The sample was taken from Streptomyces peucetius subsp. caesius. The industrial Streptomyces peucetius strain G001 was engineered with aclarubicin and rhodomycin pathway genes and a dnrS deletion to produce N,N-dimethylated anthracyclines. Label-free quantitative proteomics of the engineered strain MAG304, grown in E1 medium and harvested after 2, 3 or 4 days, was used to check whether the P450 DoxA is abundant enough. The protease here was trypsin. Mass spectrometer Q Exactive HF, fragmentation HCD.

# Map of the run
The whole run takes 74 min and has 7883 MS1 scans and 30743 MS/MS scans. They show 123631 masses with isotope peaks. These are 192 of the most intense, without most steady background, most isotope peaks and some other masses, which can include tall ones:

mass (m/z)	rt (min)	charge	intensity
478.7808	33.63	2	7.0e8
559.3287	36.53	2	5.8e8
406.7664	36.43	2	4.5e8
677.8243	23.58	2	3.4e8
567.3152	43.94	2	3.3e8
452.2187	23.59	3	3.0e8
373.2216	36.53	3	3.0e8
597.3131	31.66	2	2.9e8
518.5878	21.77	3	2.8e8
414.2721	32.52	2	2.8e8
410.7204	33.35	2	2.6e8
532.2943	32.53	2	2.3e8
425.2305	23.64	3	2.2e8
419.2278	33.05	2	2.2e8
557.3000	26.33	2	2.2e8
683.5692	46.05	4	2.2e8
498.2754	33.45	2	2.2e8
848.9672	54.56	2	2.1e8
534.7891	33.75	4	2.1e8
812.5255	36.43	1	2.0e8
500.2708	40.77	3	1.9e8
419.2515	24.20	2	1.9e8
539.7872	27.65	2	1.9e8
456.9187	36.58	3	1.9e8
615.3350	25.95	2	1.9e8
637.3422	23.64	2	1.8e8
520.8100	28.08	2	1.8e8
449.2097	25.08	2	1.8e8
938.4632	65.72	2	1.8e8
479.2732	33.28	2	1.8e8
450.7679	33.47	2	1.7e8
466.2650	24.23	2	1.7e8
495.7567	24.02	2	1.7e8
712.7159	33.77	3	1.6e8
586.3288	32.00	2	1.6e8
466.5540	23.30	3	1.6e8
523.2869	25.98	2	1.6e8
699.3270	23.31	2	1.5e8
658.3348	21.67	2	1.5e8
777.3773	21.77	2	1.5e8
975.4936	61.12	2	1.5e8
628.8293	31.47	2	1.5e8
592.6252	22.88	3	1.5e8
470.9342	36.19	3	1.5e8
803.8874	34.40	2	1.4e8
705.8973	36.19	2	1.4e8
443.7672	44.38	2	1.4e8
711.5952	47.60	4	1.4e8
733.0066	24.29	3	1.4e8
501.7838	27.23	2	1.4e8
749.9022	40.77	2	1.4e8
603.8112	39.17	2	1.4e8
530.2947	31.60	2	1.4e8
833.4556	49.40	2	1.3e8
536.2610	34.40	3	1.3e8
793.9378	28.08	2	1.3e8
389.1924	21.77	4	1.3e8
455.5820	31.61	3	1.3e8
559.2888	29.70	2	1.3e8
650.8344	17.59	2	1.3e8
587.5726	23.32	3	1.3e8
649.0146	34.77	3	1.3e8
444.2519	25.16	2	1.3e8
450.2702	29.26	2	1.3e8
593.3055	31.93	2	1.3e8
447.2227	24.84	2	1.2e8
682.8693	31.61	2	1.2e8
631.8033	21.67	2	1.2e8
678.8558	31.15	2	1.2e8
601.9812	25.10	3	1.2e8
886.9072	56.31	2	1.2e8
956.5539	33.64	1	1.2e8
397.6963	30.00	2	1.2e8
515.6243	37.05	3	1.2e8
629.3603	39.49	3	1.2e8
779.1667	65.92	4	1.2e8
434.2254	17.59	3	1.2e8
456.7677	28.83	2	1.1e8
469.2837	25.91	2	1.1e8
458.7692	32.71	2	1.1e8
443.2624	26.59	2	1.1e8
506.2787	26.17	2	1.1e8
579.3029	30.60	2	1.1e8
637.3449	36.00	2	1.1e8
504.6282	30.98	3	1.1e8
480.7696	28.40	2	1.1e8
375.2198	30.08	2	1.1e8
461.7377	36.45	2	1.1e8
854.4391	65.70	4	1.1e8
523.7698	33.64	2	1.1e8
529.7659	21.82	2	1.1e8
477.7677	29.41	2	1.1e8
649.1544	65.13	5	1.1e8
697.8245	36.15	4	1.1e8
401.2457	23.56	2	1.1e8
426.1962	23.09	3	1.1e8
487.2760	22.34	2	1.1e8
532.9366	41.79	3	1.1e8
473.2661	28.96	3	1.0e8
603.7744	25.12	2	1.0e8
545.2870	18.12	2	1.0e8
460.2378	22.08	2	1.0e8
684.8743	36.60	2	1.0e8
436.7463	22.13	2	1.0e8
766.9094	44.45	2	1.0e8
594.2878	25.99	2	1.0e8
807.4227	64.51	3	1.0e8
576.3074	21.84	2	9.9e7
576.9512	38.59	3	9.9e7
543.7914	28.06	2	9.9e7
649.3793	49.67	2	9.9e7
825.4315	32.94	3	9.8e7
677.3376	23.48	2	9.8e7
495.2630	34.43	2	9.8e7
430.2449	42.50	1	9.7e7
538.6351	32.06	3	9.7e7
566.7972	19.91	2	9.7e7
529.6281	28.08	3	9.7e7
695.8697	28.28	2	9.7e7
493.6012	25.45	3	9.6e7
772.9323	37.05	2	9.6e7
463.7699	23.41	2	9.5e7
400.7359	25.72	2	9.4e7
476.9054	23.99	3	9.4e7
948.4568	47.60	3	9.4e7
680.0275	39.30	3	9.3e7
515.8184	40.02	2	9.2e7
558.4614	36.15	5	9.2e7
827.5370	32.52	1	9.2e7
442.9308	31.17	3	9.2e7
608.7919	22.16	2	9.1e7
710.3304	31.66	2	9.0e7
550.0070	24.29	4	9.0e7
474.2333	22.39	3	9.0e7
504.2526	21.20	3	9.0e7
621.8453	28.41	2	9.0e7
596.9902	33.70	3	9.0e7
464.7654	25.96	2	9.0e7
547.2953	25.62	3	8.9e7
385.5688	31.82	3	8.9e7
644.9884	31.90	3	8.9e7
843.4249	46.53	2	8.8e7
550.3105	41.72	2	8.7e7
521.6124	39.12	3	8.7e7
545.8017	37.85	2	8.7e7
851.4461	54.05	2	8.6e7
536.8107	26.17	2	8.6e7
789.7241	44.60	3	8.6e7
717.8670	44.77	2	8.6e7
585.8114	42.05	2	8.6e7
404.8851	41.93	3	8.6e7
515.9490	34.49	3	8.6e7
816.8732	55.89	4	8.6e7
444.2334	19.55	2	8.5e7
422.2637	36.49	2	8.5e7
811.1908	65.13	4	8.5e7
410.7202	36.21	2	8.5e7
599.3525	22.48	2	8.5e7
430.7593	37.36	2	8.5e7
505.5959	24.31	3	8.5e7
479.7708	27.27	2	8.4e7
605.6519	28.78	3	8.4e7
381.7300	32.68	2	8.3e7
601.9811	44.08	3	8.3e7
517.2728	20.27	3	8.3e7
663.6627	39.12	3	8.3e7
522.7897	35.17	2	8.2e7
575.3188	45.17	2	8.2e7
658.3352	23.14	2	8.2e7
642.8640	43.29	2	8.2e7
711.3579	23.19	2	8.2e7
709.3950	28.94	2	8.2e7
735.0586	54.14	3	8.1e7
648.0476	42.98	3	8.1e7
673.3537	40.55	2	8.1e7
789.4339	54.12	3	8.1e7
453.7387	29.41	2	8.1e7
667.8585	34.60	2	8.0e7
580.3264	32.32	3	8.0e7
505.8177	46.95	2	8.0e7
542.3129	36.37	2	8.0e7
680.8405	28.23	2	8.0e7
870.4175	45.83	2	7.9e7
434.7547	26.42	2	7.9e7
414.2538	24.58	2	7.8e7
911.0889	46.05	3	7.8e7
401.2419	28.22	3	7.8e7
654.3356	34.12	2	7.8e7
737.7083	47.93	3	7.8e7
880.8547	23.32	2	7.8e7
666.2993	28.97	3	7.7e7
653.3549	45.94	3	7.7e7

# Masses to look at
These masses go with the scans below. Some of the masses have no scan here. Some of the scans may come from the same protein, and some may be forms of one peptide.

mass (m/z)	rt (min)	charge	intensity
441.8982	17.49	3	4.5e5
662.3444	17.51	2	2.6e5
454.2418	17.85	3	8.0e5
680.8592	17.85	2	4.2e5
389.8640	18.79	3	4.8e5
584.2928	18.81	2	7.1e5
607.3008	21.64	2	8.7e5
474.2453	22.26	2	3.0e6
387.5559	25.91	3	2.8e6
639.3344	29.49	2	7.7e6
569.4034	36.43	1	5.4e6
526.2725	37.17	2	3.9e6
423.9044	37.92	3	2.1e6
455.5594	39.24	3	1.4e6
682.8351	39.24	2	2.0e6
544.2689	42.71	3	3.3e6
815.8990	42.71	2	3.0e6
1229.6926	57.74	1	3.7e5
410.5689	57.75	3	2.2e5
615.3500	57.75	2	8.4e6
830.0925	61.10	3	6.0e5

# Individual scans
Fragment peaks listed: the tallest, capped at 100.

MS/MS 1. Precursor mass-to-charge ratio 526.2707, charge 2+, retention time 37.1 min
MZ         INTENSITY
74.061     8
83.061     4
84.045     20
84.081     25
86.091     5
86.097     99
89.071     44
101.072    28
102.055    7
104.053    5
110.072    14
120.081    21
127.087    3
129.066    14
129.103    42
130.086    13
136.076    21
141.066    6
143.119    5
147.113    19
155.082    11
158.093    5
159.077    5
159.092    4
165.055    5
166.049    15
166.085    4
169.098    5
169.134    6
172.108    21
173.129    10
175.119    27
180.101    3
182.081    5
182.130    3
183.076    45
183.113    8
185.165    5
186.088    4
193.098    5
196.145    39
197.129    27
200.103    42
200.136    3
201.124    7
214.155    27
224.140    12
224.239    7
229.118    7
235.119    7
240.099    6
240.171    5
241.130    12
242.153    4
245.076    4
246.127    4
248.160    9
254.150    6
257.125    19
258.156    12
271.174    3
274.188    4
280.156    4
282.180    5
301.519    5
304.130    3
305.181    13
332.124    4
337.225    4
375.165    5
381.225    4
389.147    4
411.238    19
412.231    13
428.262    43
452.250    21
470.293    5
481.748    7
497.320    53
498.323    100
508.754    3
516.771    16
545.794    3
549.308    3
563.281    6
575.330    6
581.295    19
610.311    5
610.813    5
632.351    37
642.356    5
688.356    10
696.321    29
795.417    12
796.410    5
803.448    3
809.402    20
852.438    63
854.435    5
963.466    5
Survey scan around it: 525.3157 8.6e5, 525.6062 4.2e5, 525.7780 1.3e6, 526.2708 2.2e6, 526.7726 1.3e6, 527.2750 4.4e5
Peptide call: AQGYGFPGVR - almost certain, 99%
Protein: Pyruvate dehydrogenase (Acetyl-transferring) E1 component subunit alpha (pdhA, A0ABY6IC87)
Assignments: Imm-Q-NH3 (84.05); Imm-Q (101.07); Imm-F (120.08); Imm-Y (136.08); y1-NH3 (158.09); a2 (172.11); y1 (175.12); b2-NH3 (183.08); b2 (200.10); b3-NH3 (240.10); internal PGV (254.15); b3 (257.13); y2 (274.19); y4-NH3 (411.24); y4 (428.26); y5 (575.33); y6 (632.35); y7 (795.42); y8 (852.44); y9-NH3 (963.47)

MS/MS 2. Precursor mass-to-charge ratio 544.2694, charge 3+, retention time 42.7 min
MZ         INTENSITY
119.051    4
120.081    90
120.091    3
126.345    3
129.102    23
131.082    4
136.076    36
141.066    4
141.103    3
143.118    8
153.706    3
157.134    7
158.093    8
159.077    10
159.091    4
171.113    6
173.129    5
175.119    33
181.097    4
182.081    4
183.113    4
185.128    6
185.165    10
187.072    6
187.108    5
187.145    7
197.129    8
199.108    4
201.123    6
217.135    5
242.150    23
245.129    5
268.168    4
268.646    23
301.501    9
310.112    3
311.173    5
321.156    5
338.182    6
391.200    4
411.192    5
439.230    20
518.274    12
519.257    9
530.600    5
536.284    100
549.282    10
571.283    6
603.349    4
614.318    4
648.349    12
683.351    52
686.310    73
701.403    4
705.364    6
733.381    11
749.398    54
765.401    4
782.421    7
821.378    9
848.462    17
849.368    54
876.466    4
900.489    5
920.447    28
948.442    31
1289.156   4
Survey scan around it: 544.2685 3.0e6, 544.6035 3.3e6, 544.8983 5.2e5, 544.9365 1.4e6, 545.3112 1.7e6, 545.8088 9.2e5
Peptide call: ALRDDDYVFPTYR - almost certain, 99%
Protein: Pyruvate dehydrogenase (Acetyl-transferring) E1 component subunit alpha (pdhA, A0ABY6IC87)
Assignments: Imm-F (120.08); Imm-Y (136.08); a2 (157.13); y1-NH3 (158.09); internal PT-CO (171.11); y1 (175.12); internal PT-H2O (181.10); b2 (185.13); internal PT (199.11); internal FP-CO (217.14); internal FP (245.13); y4 2+ (268.65); y2-NH3 (321.16); y2 (338.18); y3 (439.23); y4-H2O (518.27); y4-NH3 (519.26); y4 (536.28); b5 (571.28); y5 (683.35); b6 (686.31); y6 (782.42); a7 (821.38); b7 (849.37); a8 (920.45); b8 (948.44)

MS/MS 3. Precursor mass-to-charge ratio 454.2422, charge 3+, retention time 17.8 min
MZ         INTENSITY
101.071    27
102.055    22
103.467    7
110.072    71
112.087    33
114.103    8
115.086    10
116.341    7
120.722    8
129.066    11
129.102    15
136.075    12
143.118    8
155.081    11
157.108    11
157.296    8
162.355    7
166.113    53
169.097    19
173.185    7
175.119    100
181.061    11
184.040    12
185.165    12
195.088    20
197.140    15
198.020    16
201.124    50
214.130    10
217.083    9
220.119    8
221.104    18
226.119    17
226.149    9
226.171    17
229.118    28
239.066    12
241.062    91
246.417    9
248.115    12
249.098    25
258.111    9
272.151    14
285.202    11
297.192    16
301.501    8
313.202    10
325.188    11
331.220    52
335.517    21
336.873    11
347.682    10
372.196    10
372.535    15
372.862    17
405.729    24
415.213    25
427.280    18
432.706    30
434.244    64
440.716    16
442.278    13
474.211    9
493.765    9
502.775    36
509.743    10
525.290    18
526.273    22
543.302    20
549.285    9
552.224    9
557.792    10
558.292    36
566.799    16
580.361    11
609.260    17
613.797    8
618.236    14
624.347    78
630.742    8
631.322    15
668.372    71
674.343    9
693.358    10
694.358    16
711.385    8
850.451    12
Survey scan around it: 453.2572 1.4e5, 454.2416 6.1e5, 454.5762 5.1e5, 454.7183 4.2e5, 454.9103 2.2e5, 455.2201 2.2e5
Peptide call: VEQHGPAVPDRR - almost certain, 99%
Protein: Geranylgeranyl reductase family protein (OGH68_04190, A0ABY6I3Z7)
Assignments: Imm-Q (101.07); Imm-E (102.06); Imm-H (110.07); Imm-R-NH3 (112.09); internal GP (155.08); y1-H2O (157.11); y2 2+ (166.11); internal PA (169.10); y1 (175.12); internal HG (195.09); a2 (201.12); internal GPA (226.12); b2 (229.12); internal EQ (258.11); y4 2+ (272.15); internal GPAV (325.19); y2 (331.22); y9 3+ (335.52); y7 2+ (405.73); y8 2+ (434.24); y9-H2O 2+ (493.77); y9 2+ (502.78); y4-H2O (525.29); y4-NH3 (526.27); y4 (543.30); y10-H2O 2+ (557.79); y10-NH3 2+ (558.29); y10 2+ (566.80); y5-H2O (624.35); y11 2+ (631.32); y8-NH3 (850.45)

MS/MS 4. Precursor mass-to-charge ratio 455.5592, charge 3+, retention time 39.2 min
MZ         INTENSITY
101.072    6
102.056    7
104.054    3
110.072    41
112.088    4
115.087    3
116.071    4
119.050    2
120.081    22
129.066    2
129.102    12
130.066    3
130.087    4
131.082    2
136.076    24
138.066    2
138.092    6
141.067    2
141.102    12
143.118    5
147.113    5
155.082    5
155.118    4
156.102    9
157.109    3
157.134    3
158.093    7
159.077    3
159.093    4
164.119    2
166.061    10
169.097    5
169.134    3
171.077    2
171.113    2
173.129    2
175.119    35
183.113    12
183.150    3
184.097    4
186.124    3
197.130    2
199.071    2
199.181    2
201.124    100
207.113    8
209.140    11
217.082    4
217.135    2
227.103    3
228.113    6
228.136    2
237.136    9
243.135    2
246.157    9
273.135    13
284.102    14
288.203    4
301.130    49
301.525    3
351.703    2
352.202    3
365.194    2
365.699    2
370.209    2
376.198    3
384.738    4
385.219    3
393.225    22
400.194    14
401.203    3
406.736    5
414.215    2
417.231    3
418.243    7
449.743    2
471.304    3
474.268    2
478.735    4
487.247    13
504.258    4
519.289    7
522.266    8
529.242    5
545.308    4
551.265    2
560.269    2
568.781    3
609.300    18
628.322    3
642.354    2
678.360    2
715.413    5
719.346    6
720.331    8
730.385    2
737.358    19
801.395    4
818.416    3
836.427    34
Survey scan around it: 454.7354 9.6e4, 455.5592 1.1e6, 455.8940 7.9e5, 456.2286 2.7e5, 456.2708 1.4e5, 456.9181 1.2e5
Peptide call: DLYHVQSEFAR - almost certain, 99%
Assignments: Imm-Q (101.07); Imm-E (102.06); Imm-H (110.07); Imm-R-NH3 (112.09); Imm-F (120.08); Imm-Y (136.08); y1-H2O (157.11); y1-NH3 (158.09); y1 (175.12); internal SE-H2O (199.07); a2 (201.12); internal HV-CO (209.14); internal SE (217.08); internal VQ (228.14); internal HV (237.14); y2 (246.16); internal YH-CO (273.14); internal YH (301.13); internal HVQ (365.19); y3-NH3 (376.20); y3 (393.23); internal LYH (414.22); y8-NH3 2+ (478.74); y8 2+ (487.25); y4-H2O (504.26); y4 (522.27); b4 (529.24); y9 2+ (568.78); y5 (609.30); y6-H2O (719.35); y6-NH3 (720.33); y6 (737.36); y7-H2O (818.42); y7 (836.43)

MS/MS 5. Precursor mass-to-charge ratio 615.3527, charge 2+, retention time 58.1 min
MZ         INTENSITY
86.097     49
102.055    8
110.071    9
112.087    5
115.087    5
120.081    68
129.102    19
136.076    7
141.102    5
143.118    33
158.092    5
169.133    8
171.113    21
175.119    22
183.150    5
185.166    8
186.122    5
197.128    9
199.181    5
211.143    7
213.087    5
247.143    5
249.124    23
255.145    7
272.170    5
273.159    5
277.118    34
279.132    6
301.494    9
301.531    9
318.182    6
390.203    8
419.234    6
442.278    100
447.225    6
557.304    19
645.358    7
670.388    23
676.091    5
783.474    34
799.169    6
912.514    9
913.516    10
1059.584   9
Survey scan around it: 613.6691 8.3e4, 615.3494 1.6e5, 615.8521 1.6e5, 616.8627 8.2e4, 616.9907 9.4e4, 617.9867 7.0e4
Peptide call: AVFELIDPVAR - almost certain, 99%
Assignments: Imm-L/I (86.10); Imm-E (102.06); Imm-R-NH3 (112.09); Imm-F (120.08); a2 (143.12); y1-NH3 (158.09); internal PV-CO (169.13); b2 (171.11); y1 (175.12); internal PV (197.13); internal DP (213.09); internal VF (247.14); internal FE-CO (249.12); internal FE (277.12); b3 (318.18); internal FEL (390.20); y4 (442.28); b4 (447.23); y5 (557.30); y6 (670.39); y7 (783.47); y8 (912.51); y9 (1059.58)

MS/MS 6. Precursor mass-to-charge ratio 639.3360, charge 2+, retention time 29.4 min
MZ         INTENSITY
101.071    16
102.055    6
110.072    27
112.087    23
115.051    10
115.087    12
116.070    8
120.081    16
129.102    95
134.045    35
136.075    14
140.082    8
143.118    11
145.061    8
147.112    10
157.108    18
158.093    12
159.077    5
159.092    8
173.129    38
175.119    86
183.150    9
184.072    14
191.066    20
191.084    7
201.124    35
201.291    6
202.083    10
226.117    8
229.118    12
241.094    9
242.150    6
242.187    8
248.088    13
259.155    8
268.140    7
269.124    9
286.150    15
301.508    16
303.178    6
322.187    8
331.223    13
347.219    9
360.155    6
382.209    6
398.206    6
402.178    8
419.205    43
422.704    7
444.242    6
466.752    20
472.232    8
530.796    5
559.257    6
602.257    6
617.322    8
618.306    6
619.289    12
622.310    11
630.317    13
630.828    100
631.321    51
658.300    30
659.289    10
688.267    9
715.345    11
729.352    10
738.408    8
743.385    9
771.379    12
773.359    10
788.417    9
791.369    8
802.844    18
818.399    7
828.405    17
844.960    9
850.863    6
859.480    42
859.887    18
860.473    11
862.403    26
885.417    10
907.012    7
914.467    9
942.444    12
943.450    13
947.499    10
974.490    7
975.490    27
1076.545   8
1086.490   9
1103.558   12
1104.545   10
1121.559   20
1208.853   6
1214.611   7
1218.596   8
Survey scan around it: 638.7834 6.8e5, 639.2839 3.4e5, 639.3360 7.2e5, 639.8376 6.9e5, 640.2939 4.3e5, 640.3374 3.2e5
Peptide call: RFDAEATALQR - almost certain, 99%
Protein: Pyruvate dehydrogenase (Acetyl-transferring) E1 component subunit alpha (pdhA, A0ABY6IC87)
Assignments: Imm-Q (101.07); Imm-E (102.06); Imm-R-NH3 (112.09); Imm-F (120.08); y1-H2O (157.11); y1-NH3 (158.09); y1 (175.12); y2-NH3 (286.15); y2 (303.18); b3-NH3 (402.18); b3 (419.21); b8-H2O 2+ (422.70); b4-H2O (472.23); b5-NH3 (602.26); b5 (619.29); precursor-NH3 2+ (630.83); b7-H2O (773.36); b7 (791.37); b8 (862.40); a9 (947.50); y9 (974.49); b9 (975.49); b10 (1103.56); y10 (1121.56)
Likely interfering peptide: RWEGELGGGSGGD, 2+, precursor 638.78. Ions: y1 (134.05); y2 (191.07); y3 (248.09); b6 (771.38); b7 (828.41); b8 (885.42); b9 (942.44); b11 (1086.49)

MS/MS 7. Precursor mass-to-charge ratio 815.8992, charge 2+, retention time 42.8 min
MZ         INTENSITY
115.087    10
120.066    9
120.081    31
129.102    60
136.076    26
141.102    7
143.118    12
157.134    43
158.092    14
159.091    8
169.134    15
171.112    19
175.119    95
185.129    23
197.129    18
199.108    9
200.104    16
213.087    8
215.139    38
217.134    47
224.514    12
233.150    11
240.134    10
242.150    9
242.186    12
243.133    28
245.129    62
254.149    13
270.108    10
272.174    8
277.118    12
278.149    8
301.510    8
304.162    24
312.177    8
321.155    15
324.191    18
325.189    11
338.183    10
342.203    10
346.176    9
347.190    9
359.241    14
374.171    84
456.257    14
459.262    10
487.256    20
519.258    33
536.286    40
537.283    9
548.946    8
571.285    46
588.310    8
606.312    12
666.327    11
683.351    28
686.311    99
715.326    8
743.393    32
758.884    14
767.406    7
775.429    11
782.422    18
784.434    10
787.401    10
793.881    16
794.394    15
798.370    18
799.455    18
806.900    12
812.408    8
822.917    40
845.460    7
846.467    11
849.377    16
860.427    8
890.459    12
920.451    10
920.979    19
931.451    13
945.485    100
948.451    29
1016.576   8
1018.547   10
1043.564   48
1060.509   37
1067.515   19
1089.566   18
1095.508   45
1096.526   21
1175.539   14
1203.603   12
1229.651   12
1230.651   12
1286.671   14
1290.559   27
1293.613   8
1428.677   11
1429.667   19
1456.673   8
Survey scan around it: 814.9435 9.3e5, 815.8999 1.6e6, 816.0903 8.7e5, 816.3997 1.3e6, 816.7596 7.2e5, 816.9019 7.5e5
The same neutral mass as scan 2, in a different charge state and at about the same time. Shared peaks include scan 2's b6, b7, b8, y1, y2, y4, y5 and y6.
Peptide call: ALRDDDYVFPTYR - almost certain, 99%
Protein: Pyruvate dehydrogenase (Acetyl-transferring) E1 component subunit alpha (pdhA, A0ABY6IC87)
Assignments: Imm-F (120.08); Imm-Y (136.08); a2 (157.13); y1-NH3 (158.09); internal PT-CO (171.11); y1 (175.12); b2 (185.13); internal PT (199.11); internal FP-CO (217.13); internal FP (245.13); y2-NH3 (321.16); y2 (338.18); internal FPT (346.18); b4 (456.26); y4-NH3 (519.26); y4 (536.29); b5 (571.29); y5-NH3 (666.33); y5 (683.35); b6 (686.31); y11-NH3 2+ (715.33); y6 (782.42); precursor-H2O 2+ (806.90); b7 (849.38); a8 (920.45); y7 (945.49); b8 (948.45); y8 (1060.51); a9 (1067.52); b9 (1095.51); y9 (1175.54); y10 (1290.56); b11 (1293.61); a12 (1428.68); b12 (1456.67)
Likely interfering peptide: EIVAQAQFPAEVAEK, 2+, precursor 815.43. Ions: b2 (243.13); b3 (342.20); y3 (347.19); y7 (743.39); y8 (890.46); y10 (1089.57)

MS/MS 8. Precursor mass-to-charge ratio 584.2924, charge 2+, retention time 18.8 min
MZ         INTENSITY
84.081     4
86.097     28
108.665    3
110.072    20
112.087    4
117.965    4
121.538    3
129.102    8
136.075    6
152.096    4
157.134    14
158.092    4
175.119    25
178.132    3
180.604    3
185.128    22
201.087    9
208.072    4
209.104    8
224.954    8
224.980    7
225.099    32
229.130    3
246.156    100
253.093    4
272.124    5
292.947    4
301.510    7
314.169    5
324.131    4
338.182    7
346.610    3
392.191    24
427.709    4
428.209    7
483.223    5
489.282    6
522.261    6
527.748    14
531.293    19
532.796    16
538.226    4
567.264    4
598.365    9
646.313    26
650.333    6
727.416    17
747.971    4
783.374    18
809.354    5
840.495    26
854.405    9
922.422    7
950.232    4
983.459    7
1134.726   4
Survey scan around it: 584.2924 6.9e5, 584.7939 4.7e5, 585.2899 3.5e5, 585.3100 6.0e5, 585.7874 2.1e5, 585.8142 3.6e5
Peptide call: IAEAHDAVDAR - almost certain, 99%
Protein: Geranylgeranyl reductase family protein (OGH68_04190, A0ABY6I3Z7)
Assignments: Imm-L/I (86.10); Imm-H (110.07); Imm-R-NH3 (112.09); a2 (157.13); y1-NH3 (158.09); y1 (175.12); b2 (185.13); internal AE (201.09); internal AH (209.10); internal HD-CO (225.10); y2-NH3 (229.13); y2 (246.16); internal HD (253.09); internal AEA (272.12); b3 (314.17); internal AHD (324.13); y7 2+ (392.19); y8 2+ (427.71); y9-H2O 2+ (483.22); b5 (522.26); y10 2+ (527.75); y5 (531.29); y6 (646.31); y7 (783.37); y8 (854.41); b9 (922.42); y9 (983.46)

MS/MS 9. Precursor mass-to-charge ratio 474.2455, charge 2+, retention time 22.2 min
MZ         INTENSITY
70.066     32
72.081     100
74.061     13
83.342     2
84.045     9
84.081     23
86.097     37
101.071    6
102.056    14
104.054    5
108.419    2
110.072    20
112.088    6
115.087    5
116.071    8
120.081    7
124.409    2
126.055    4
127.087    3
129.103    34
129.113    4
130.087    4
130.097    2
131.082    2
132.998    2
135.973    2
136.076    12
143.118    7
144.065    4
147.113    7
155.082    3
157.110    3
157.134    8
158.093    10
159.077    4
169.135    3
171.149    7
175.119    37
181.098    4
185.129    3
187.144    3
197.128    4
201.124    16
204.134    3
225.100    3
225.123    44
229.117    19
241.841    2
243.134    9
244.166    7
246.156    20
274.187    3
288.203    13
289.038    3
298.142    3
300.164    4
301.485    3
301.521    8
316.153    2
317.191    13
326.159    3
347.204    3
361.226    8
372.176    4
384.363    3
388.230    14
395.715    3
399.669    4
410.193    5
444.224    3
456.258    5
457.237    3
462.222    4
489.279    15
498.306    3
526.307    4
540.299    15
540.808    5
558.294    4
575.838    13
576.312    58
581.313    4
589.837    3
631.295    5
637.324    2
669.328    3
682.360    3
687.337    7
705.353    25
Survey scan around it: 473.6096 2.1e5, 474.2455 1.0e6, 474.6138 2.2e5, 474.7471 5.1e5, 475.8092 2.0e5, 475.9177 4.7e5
Peptide call: [+42.0106]-TVESTAAAR - almost certain, 99%
Protein: Pyruvate dehydrogenase (Acetyl-transferring) E1 component subunit alpha (pdhA, A0ABY6IC87)
Assignments: Imm-V (72.08); Imm-T (74.06); Imm-E-H2O (84.05); Imm-E (102.06); Imm-R-NH3 (112.09); a1 (116.07); Imm-R (129.11); b1 (144.07); y1-H2O (157.11); y1-NH3 (158.09); y1 (175.12); internal VE-CO (201.12); b2-H2O (225.12); internal VE (229.12); b2 (243.13); y2 (246.16); internal VES-H2O (298.14); y3-NH3 (300.16); internal VES (316.15); y3 (317.19); b3 (372.18); y4 (388.23); y5 (489.28); y6-H2O (558.29); y6 (576.31); b6 (631.30); y7-H2O (687.34); y7 (705.35)

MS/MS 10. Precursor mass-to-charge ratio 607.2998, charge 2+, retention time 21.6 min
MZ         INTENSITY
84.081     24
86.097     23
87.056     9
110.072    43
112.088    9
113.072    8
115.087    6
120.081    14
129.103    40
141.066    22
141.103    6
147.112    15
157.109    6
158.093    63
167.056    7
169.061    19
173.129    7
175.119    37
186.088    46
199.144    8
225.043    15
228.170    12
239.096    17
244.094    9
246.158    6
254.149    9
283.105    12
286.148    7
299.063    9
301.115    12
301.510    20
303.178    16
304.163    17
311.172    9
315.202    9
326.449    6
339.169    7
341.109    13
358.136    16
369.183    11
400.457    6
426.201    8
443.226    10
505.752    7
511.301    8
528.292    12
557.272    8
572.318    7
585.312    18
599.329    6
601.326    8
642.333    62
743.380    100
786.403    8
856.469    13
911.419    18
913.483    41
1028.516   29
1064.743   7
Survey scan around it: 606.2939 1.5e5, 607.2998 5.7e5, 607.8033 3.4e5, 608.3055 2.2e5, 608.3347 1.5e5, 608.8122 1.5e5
Peptide call: NADGLTGGPQGAR - almost certain, 99%
Assignments: Imm-L/I (86.10); a1 (87.06); Imm-R-NH3 (112.09); y1-H2O (157.11); a2 (158.09); b2-NH3 (169.06); y1 (175.12); b2 (186.09); internal ADG (244.09); y2 (246.16); b3-H2O (283.11); y3-NH3 (286.15); b3 (301.12); y3 (303.18); b4-NH3 (341.11); b4 (358.14); y11-H2O 2+ (505.75); y5 (528.29); y6 (585.31); y7 (642.33); y8 (743.38); y9 (856.47); b10 (911.42); y10 (913.48); y11 (1028.52)

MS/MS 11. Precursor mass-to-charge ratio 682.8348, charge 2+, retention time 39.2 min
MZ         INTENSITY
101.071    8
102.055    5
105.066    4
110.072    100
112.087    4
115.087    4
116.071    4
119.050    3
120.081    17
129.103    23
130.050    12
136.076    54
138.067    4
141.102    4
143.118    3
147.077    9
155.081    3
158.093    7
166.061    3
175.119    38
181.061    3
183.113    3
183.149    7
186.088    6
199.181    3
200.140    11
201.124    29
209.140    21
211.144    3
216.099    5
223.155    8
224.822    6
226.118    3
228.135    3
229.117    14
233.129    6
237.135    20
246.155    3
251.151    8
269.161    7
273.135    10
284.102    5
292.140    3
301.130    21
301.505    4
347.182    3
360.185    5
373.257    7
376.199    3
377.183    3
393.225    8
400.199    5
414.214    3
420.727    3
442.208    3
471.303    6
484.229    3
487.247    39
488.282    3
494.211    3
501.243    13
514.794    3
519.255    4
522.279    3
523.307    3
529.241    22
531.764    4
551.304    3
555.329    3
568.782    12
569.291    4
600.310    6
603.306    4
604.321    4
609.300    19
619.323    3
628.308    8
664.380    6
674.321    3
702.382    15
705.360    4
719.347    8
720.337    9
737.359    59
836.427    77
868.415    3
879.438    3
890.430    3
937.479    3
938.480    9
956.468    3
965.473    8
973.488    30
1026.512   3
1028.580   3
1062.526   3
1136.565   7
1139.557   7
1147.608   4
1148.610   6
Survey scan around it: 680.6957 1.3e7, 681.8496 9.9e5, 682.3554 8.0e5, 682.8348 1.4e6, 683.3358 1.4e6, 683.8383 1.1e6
The same neutral mass as scan 4, at another charge and at about the same time. The peaks in common include that scan's y1, y2, y3, y5, y6, y7, y8 2+ and y9 2+.
Peptide call: DLYHVQSEFAR - almost certain, 99%
Assignments: Imm-Q (101.07); Imm-E (102.06); Imm-H (110.07); Imm-R-NH3 (112.09); Imm-F (120.08); Imm-Y (136.08); y1-NH3 (158.09); y1 (175.12); internal VQ-CO (200.14); a2 (201.12); internal HV-CO (209.14); internal QS (216.10); internal VQ (228.14); b2 (229.12); internal HV (237.14); y2 (246.16); internal YH-CO (273.14); internal YH (301.13); y3-NH3 (376.20); y3 (393.23); internal YHV (400.20); internal LYH (414.21); y8 2+ (487.25); a4 (501.24); b4 (529.24); y9 2+ (568.78); a5 (600.31); y5 (609.30); b5 (628.31); precursor-NH3 2+ (674.32); y6-H2O (719.35); y6-NH3 (720.34); y6 (737.36); y7 (836.43); y8-NH3 (956.47); y8 (973.49)

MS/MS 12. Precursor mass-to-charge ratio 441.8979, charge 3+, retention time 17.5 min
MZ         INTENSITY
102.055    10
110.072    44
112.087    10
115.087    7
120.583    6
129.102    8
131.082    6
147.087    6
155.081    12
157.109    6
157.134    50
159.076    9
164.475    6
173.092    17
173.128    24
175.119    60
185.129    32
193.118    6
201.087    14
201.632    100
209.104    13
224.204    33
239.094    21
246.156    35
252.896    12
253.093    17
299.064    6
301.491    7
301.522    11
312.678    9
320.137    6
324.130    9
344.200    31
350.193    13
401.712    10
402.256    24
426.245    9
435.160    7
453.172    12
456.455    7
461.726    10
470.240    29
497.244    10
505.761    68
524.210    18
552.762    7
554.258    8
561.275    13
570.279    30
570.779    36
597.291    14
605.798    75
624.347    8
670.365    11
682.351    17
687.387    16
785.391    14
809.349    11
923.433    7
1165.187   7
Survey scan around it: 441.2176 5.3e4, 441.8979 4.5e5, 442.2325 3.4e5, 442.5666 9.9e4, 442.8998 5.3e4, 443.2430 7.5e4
Against scan 8, the neutral mass is about 156.10 Da heavier. Shared peaks include that scan's b2 and y1. Shifted by that mass, divided by the ion's charge: that scan's y2 to 402.26 (y3 here), y5 to 687.39 (y6 here), y7 2+ to 470.24 (y8 2+ here), y8 2+ to 505.76 (y9 2+ here), y10 2+ to 605.80 (y11 2+ here).
Peptide call: IAEAHDAVDARR - almost certain, 99%
Protein: Geranylgeranyl reductase family protein (OGH68_04190, A0ABY6I3Z7)
Assignments: Imm-E (102.06); Imm-H (110.07); Imm-R-NH3 (112.09); y1-H2O (157.11); a2 (157.13); internal AE-CO (173.09); y1 (175.12); b2 (185.13); y3-NH3 2+ (193.12); internal AE (201.09); y3 2+ (201.63); internal AH (209.10); internal HD (253.09); internal AHD (324.13); y6 2+ (344.20); y7 2+ (401.71); y3 (402.26); internal EAHD (453.17); y8-NH3 2+ (461.73); y8 2+ (470.24); y9 2+ (505.76); y10-H2O 2+ (561.28); y10 2+ (570.28); y10 2+ 13C (570.78); y11-NH3 2+ (597.29); y11 2+ (605.80); y6-NH3 (670.37); y6 (687.39); y7-NH3 (785.39)

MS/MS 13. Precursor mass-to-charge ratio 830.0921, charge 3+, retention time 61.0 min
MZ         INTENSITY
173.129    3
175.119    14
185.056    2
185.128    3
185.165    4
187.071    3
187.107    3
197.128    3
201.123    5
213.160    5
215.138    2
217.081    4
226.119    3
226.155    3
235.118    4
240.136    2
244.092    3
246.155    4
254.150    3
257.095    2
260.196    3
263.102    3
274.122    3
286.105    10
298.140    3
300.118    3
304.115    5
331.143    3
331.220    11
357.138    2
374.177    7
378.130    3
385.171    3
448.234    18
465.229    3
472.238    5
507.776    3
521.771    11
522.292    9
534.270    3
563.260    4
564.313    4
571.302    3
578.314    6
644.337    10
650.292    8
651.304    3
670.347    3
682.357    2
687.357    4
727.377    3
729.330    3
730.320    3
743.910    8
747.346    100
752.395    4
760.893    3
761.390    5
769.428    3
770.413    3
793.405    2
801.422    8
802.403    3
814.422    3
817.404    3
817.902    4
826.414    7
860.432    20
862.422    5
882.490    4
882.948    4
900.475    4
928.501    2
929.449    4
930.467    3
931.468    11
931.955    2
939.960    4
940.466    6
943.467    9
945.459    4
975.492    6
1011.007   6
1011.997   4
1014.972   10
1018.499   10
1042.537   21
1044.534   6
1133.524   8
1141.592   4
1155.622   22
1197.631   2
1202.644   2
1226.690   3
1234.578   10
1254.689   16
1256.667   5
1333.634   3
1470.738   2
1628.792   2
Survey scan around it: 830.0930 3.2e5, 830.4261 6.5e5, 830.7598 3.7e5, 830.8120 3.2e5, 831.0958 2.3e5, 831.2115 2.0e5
Peptide call: IC[+57.0215]GLDRIDVLVTDSALPSDMAAR - almost certain, 99%
Assignments: internal VT-CO (173.13); y1 (175.12); internal AL (185.13); internal VL-CO (185.17); internal VT (201.12); internal VL (213.16); internal TD (217.08); y2 (246.16); b2 (274.12); internal TDS-H2O (286.11); internal PSD (300.12); internal TDS (304.12); b3 (331.14); y7 2+ (374.18); y4 (448.23); b8 2+ (472.24); b9 2+ (521.77); y5 (563.26); b10 2+ (578.31); y6 (650.29); b13-NH3 2+ (727.38); y7-H2O (729.33); y7-NH3 (730.32); y7 (747.35); y8 (860.43); y9 (931.47); b8 (943.47); y10 (1018.50); b9 (1042.54); y11 (1133.52); b10 (1155.62); a11 (1226.69); y12 (1234.58); b11 (1254.69); y13 (1333.63)

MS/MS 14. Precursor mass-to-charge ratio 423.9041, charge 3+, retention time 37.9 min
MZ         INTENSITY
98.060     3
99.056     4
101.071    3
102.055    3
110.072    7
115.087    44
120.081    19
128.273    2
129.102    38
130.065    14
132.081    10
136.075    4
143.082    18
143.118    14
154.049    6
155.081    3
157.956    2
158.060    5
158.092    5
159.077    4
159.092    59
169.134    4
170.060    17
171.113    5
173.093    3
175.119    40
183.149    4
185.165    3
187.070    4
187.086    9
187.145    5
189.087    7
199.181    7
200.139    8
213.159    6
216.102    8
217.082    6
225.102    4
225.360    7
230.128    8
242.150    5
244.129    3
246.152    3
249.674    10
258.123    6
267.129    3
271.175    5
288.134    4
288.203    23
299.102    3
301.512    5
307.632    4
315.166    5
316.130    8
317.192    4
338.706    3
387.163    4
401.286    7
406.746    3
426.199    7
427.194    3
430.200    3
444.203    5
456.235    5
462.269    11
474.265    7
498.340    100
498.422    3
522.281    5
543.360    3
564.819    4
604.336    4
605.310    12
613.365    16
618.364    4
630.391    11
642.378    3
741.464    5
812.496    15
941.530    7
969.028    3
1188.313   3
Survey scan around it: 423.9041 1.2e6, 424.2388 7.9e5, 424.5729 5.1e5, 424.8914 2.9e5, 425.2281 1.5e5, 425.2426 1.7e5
Peptide call: AAWEAKDPILR - almost certain, 99%
Protein: Pyruvate dehydrogenase (Acetyl-transferring) E1 component subunit alpha (pdhA, A0ABY6IC87)
Assignments: Imm-E (102.06); a2 (115.09); b2 (143.08); y1-NH3 (158.09); Imm-W (159.09); y1 (175.12); internal AK (200.14); internal AW-CO (230.13); internal KD (244.13); y4 2+ (249.67); internal AW (258.12); y2-NH3 (271.18); internal WE-CO (288.13); y2 (288.20); internal AKD (315.17); internal WE (316.13); y3 (401.29); y7 2+ (406.75); b8-H2O 2+ (426.20); y8-H2O 2+ (462.27); y4 (498.34); y5 (613.37); y6 (741.46); y7 (812.50); y8 (941.53)

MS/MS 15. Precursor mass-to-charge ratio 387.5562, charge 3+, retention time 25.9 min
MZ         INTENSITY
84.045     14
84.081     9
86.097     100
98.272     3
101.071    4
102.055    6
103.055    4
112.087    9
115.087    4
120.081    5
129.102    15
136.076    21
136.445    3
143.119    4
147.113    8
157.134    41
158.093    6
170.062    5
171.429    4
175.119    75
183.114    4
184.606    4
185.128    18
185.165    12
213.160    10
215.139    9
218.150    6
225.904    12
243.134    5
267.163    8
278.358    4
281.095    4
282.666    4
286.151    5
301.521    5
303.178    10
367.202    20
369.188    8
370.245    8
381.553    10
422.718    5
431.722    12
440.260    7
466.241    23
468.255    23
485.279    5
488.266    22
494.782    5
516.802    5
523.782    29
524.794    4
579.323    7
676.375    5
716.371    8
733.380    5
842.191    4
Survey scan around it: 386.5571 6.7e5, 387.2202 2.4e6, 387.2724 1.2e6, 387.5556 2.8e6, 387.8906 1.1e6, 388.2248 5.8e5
Peptide call: QTRVPLYQR - highly likely, 95%
Protein: Pyruvate dehydrogenase (Acetyl-transferring) E1 component subunit alpha (pdhA, A0ABY6IC87)
Assignments: Imm-Q-NH3 (84.05); Imm-L/I (86.10); a1 (101.07); Imm-R-NH3 (112.09); Imm-Y (136.08); y1-NH3 (158.09); y1 (175.12); b3-H2O 2+ (184.61); b5-H2O 2+ (282.67); y2-NH3 (286.15); y2 (303.18); b3-NH3 (369.19); precursor-H2O 3+ (381.55); y3 (466.24); b4-NH3 (468.26); b4 (485.28); y8 2+ (516.80); y4 (579.32); y5 (676.38)

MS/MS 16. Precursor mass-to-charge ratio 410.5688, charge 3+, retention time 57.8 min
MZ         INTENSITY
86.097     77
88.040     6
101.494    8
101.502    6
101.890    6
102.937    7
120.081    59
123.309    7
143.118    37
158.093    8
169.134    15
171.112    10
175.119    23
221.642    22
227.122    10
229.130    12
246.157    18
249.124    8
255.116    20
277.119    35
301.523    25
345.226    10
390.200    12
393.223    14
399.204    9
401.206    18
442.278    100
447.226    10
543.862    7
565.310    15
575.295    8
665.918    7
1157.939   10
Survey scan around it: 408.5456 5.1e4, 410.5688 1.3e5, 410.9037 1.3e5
The same neutral mass as scan 5, at another charge and at about the same time. The peaks in common include scan 5's b2, b4, y1 and y4.
Peptide call: AVFELIDPVAR - almost certain, 99%
Assignments: Imm-L/I (86.10); Imm-D (88.04); Imm-F (120.08); a2 (143.12); y1-NH3 (158.09); b2 (171.11); y1 (175.12); y4 2+ (221.64); y2-NH3 (229.13); y2 (246.16); internal FE-CO (249.12); internal FE (277.12); y3 (345.23); internal FEL (390.20); y4 (442.28); b4 (447.23)

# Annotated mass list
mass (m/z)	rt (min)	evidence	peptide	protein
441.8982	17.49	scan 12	IAEAHDAVDARR	Geranylgeranyl reductase family protein (A0ABY6I3Z7)
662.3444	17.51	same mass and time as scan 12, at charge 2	IAEAHDAVDARR	Geranylgeranyl reductase family protein (A0ABY6I3Z7)
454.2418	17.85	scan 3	VEQHGPAVPDRR	Geranylgeranyl reductase family protein (A0ABY6I3Z7)
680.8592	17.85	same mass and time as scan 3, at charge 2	VEQHGPAVPDRR	Geranylgeranyl reductase family protein (A0ABY6I3Z7)
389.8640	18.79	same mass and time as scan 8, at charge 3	IAEAHDAVDAR	Geranylgeranyl reductase family protein (A0ABY6I3Z7)
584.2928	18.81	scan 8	IAEAHDAVDAR	Geranylgeranyl reductase family protein (A0ABY6I3Z7)
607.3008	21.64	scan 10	NADGLTGGPQGAR	-
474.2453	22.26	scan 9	[+42.0106]-TVESTAAAR	pdhA
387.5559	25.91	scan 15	QTRVPLYQR	pdhA
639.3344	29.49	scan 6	RFDAEATALQR	pdhA
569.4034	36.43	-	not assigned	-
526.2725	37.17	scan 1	AQGYGFPGVR	pdhA
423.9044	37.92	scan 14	AAWEAKDPILR	pdhA
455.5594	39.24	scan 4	DLYHVQSEFAR	-
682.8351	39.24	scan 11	DLYHVQSEFAR	-
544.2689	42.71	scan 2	ALRDDDYVFPTYR	pdhA
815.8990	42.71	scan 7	ALRDDDYVFPTYR	pdhA
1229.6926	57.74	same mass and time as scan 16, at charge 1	AVFELIDPVAR	-
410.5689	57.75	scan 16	AVFELIDPVAR	-
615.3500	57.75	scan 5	AVFELIDPVAR	-
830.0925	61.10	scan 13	IC[+57.0215]GLDRIDVLVTDSALPSDMAAR	-

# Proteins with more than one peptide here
- Scans 1, 2, 6, 7, 9, 14 and 15: 6 peptides of Pyruvate dehydrogenase (Acetyl-transferring) E1 component subunit alpha (pdhA, A0ABY6IC87). These scans cover residues 2-10, 69-79, 102-114, 224-242 and 297-307 of its 383 residues.
- Scans 3, 8 and 12: 3 peptides of Geranylgeranyl reductase family protein (OGH68_04190, A0ABY6I3Z7). These scans cover residues 138-149 and 319-330 of its 414 residues.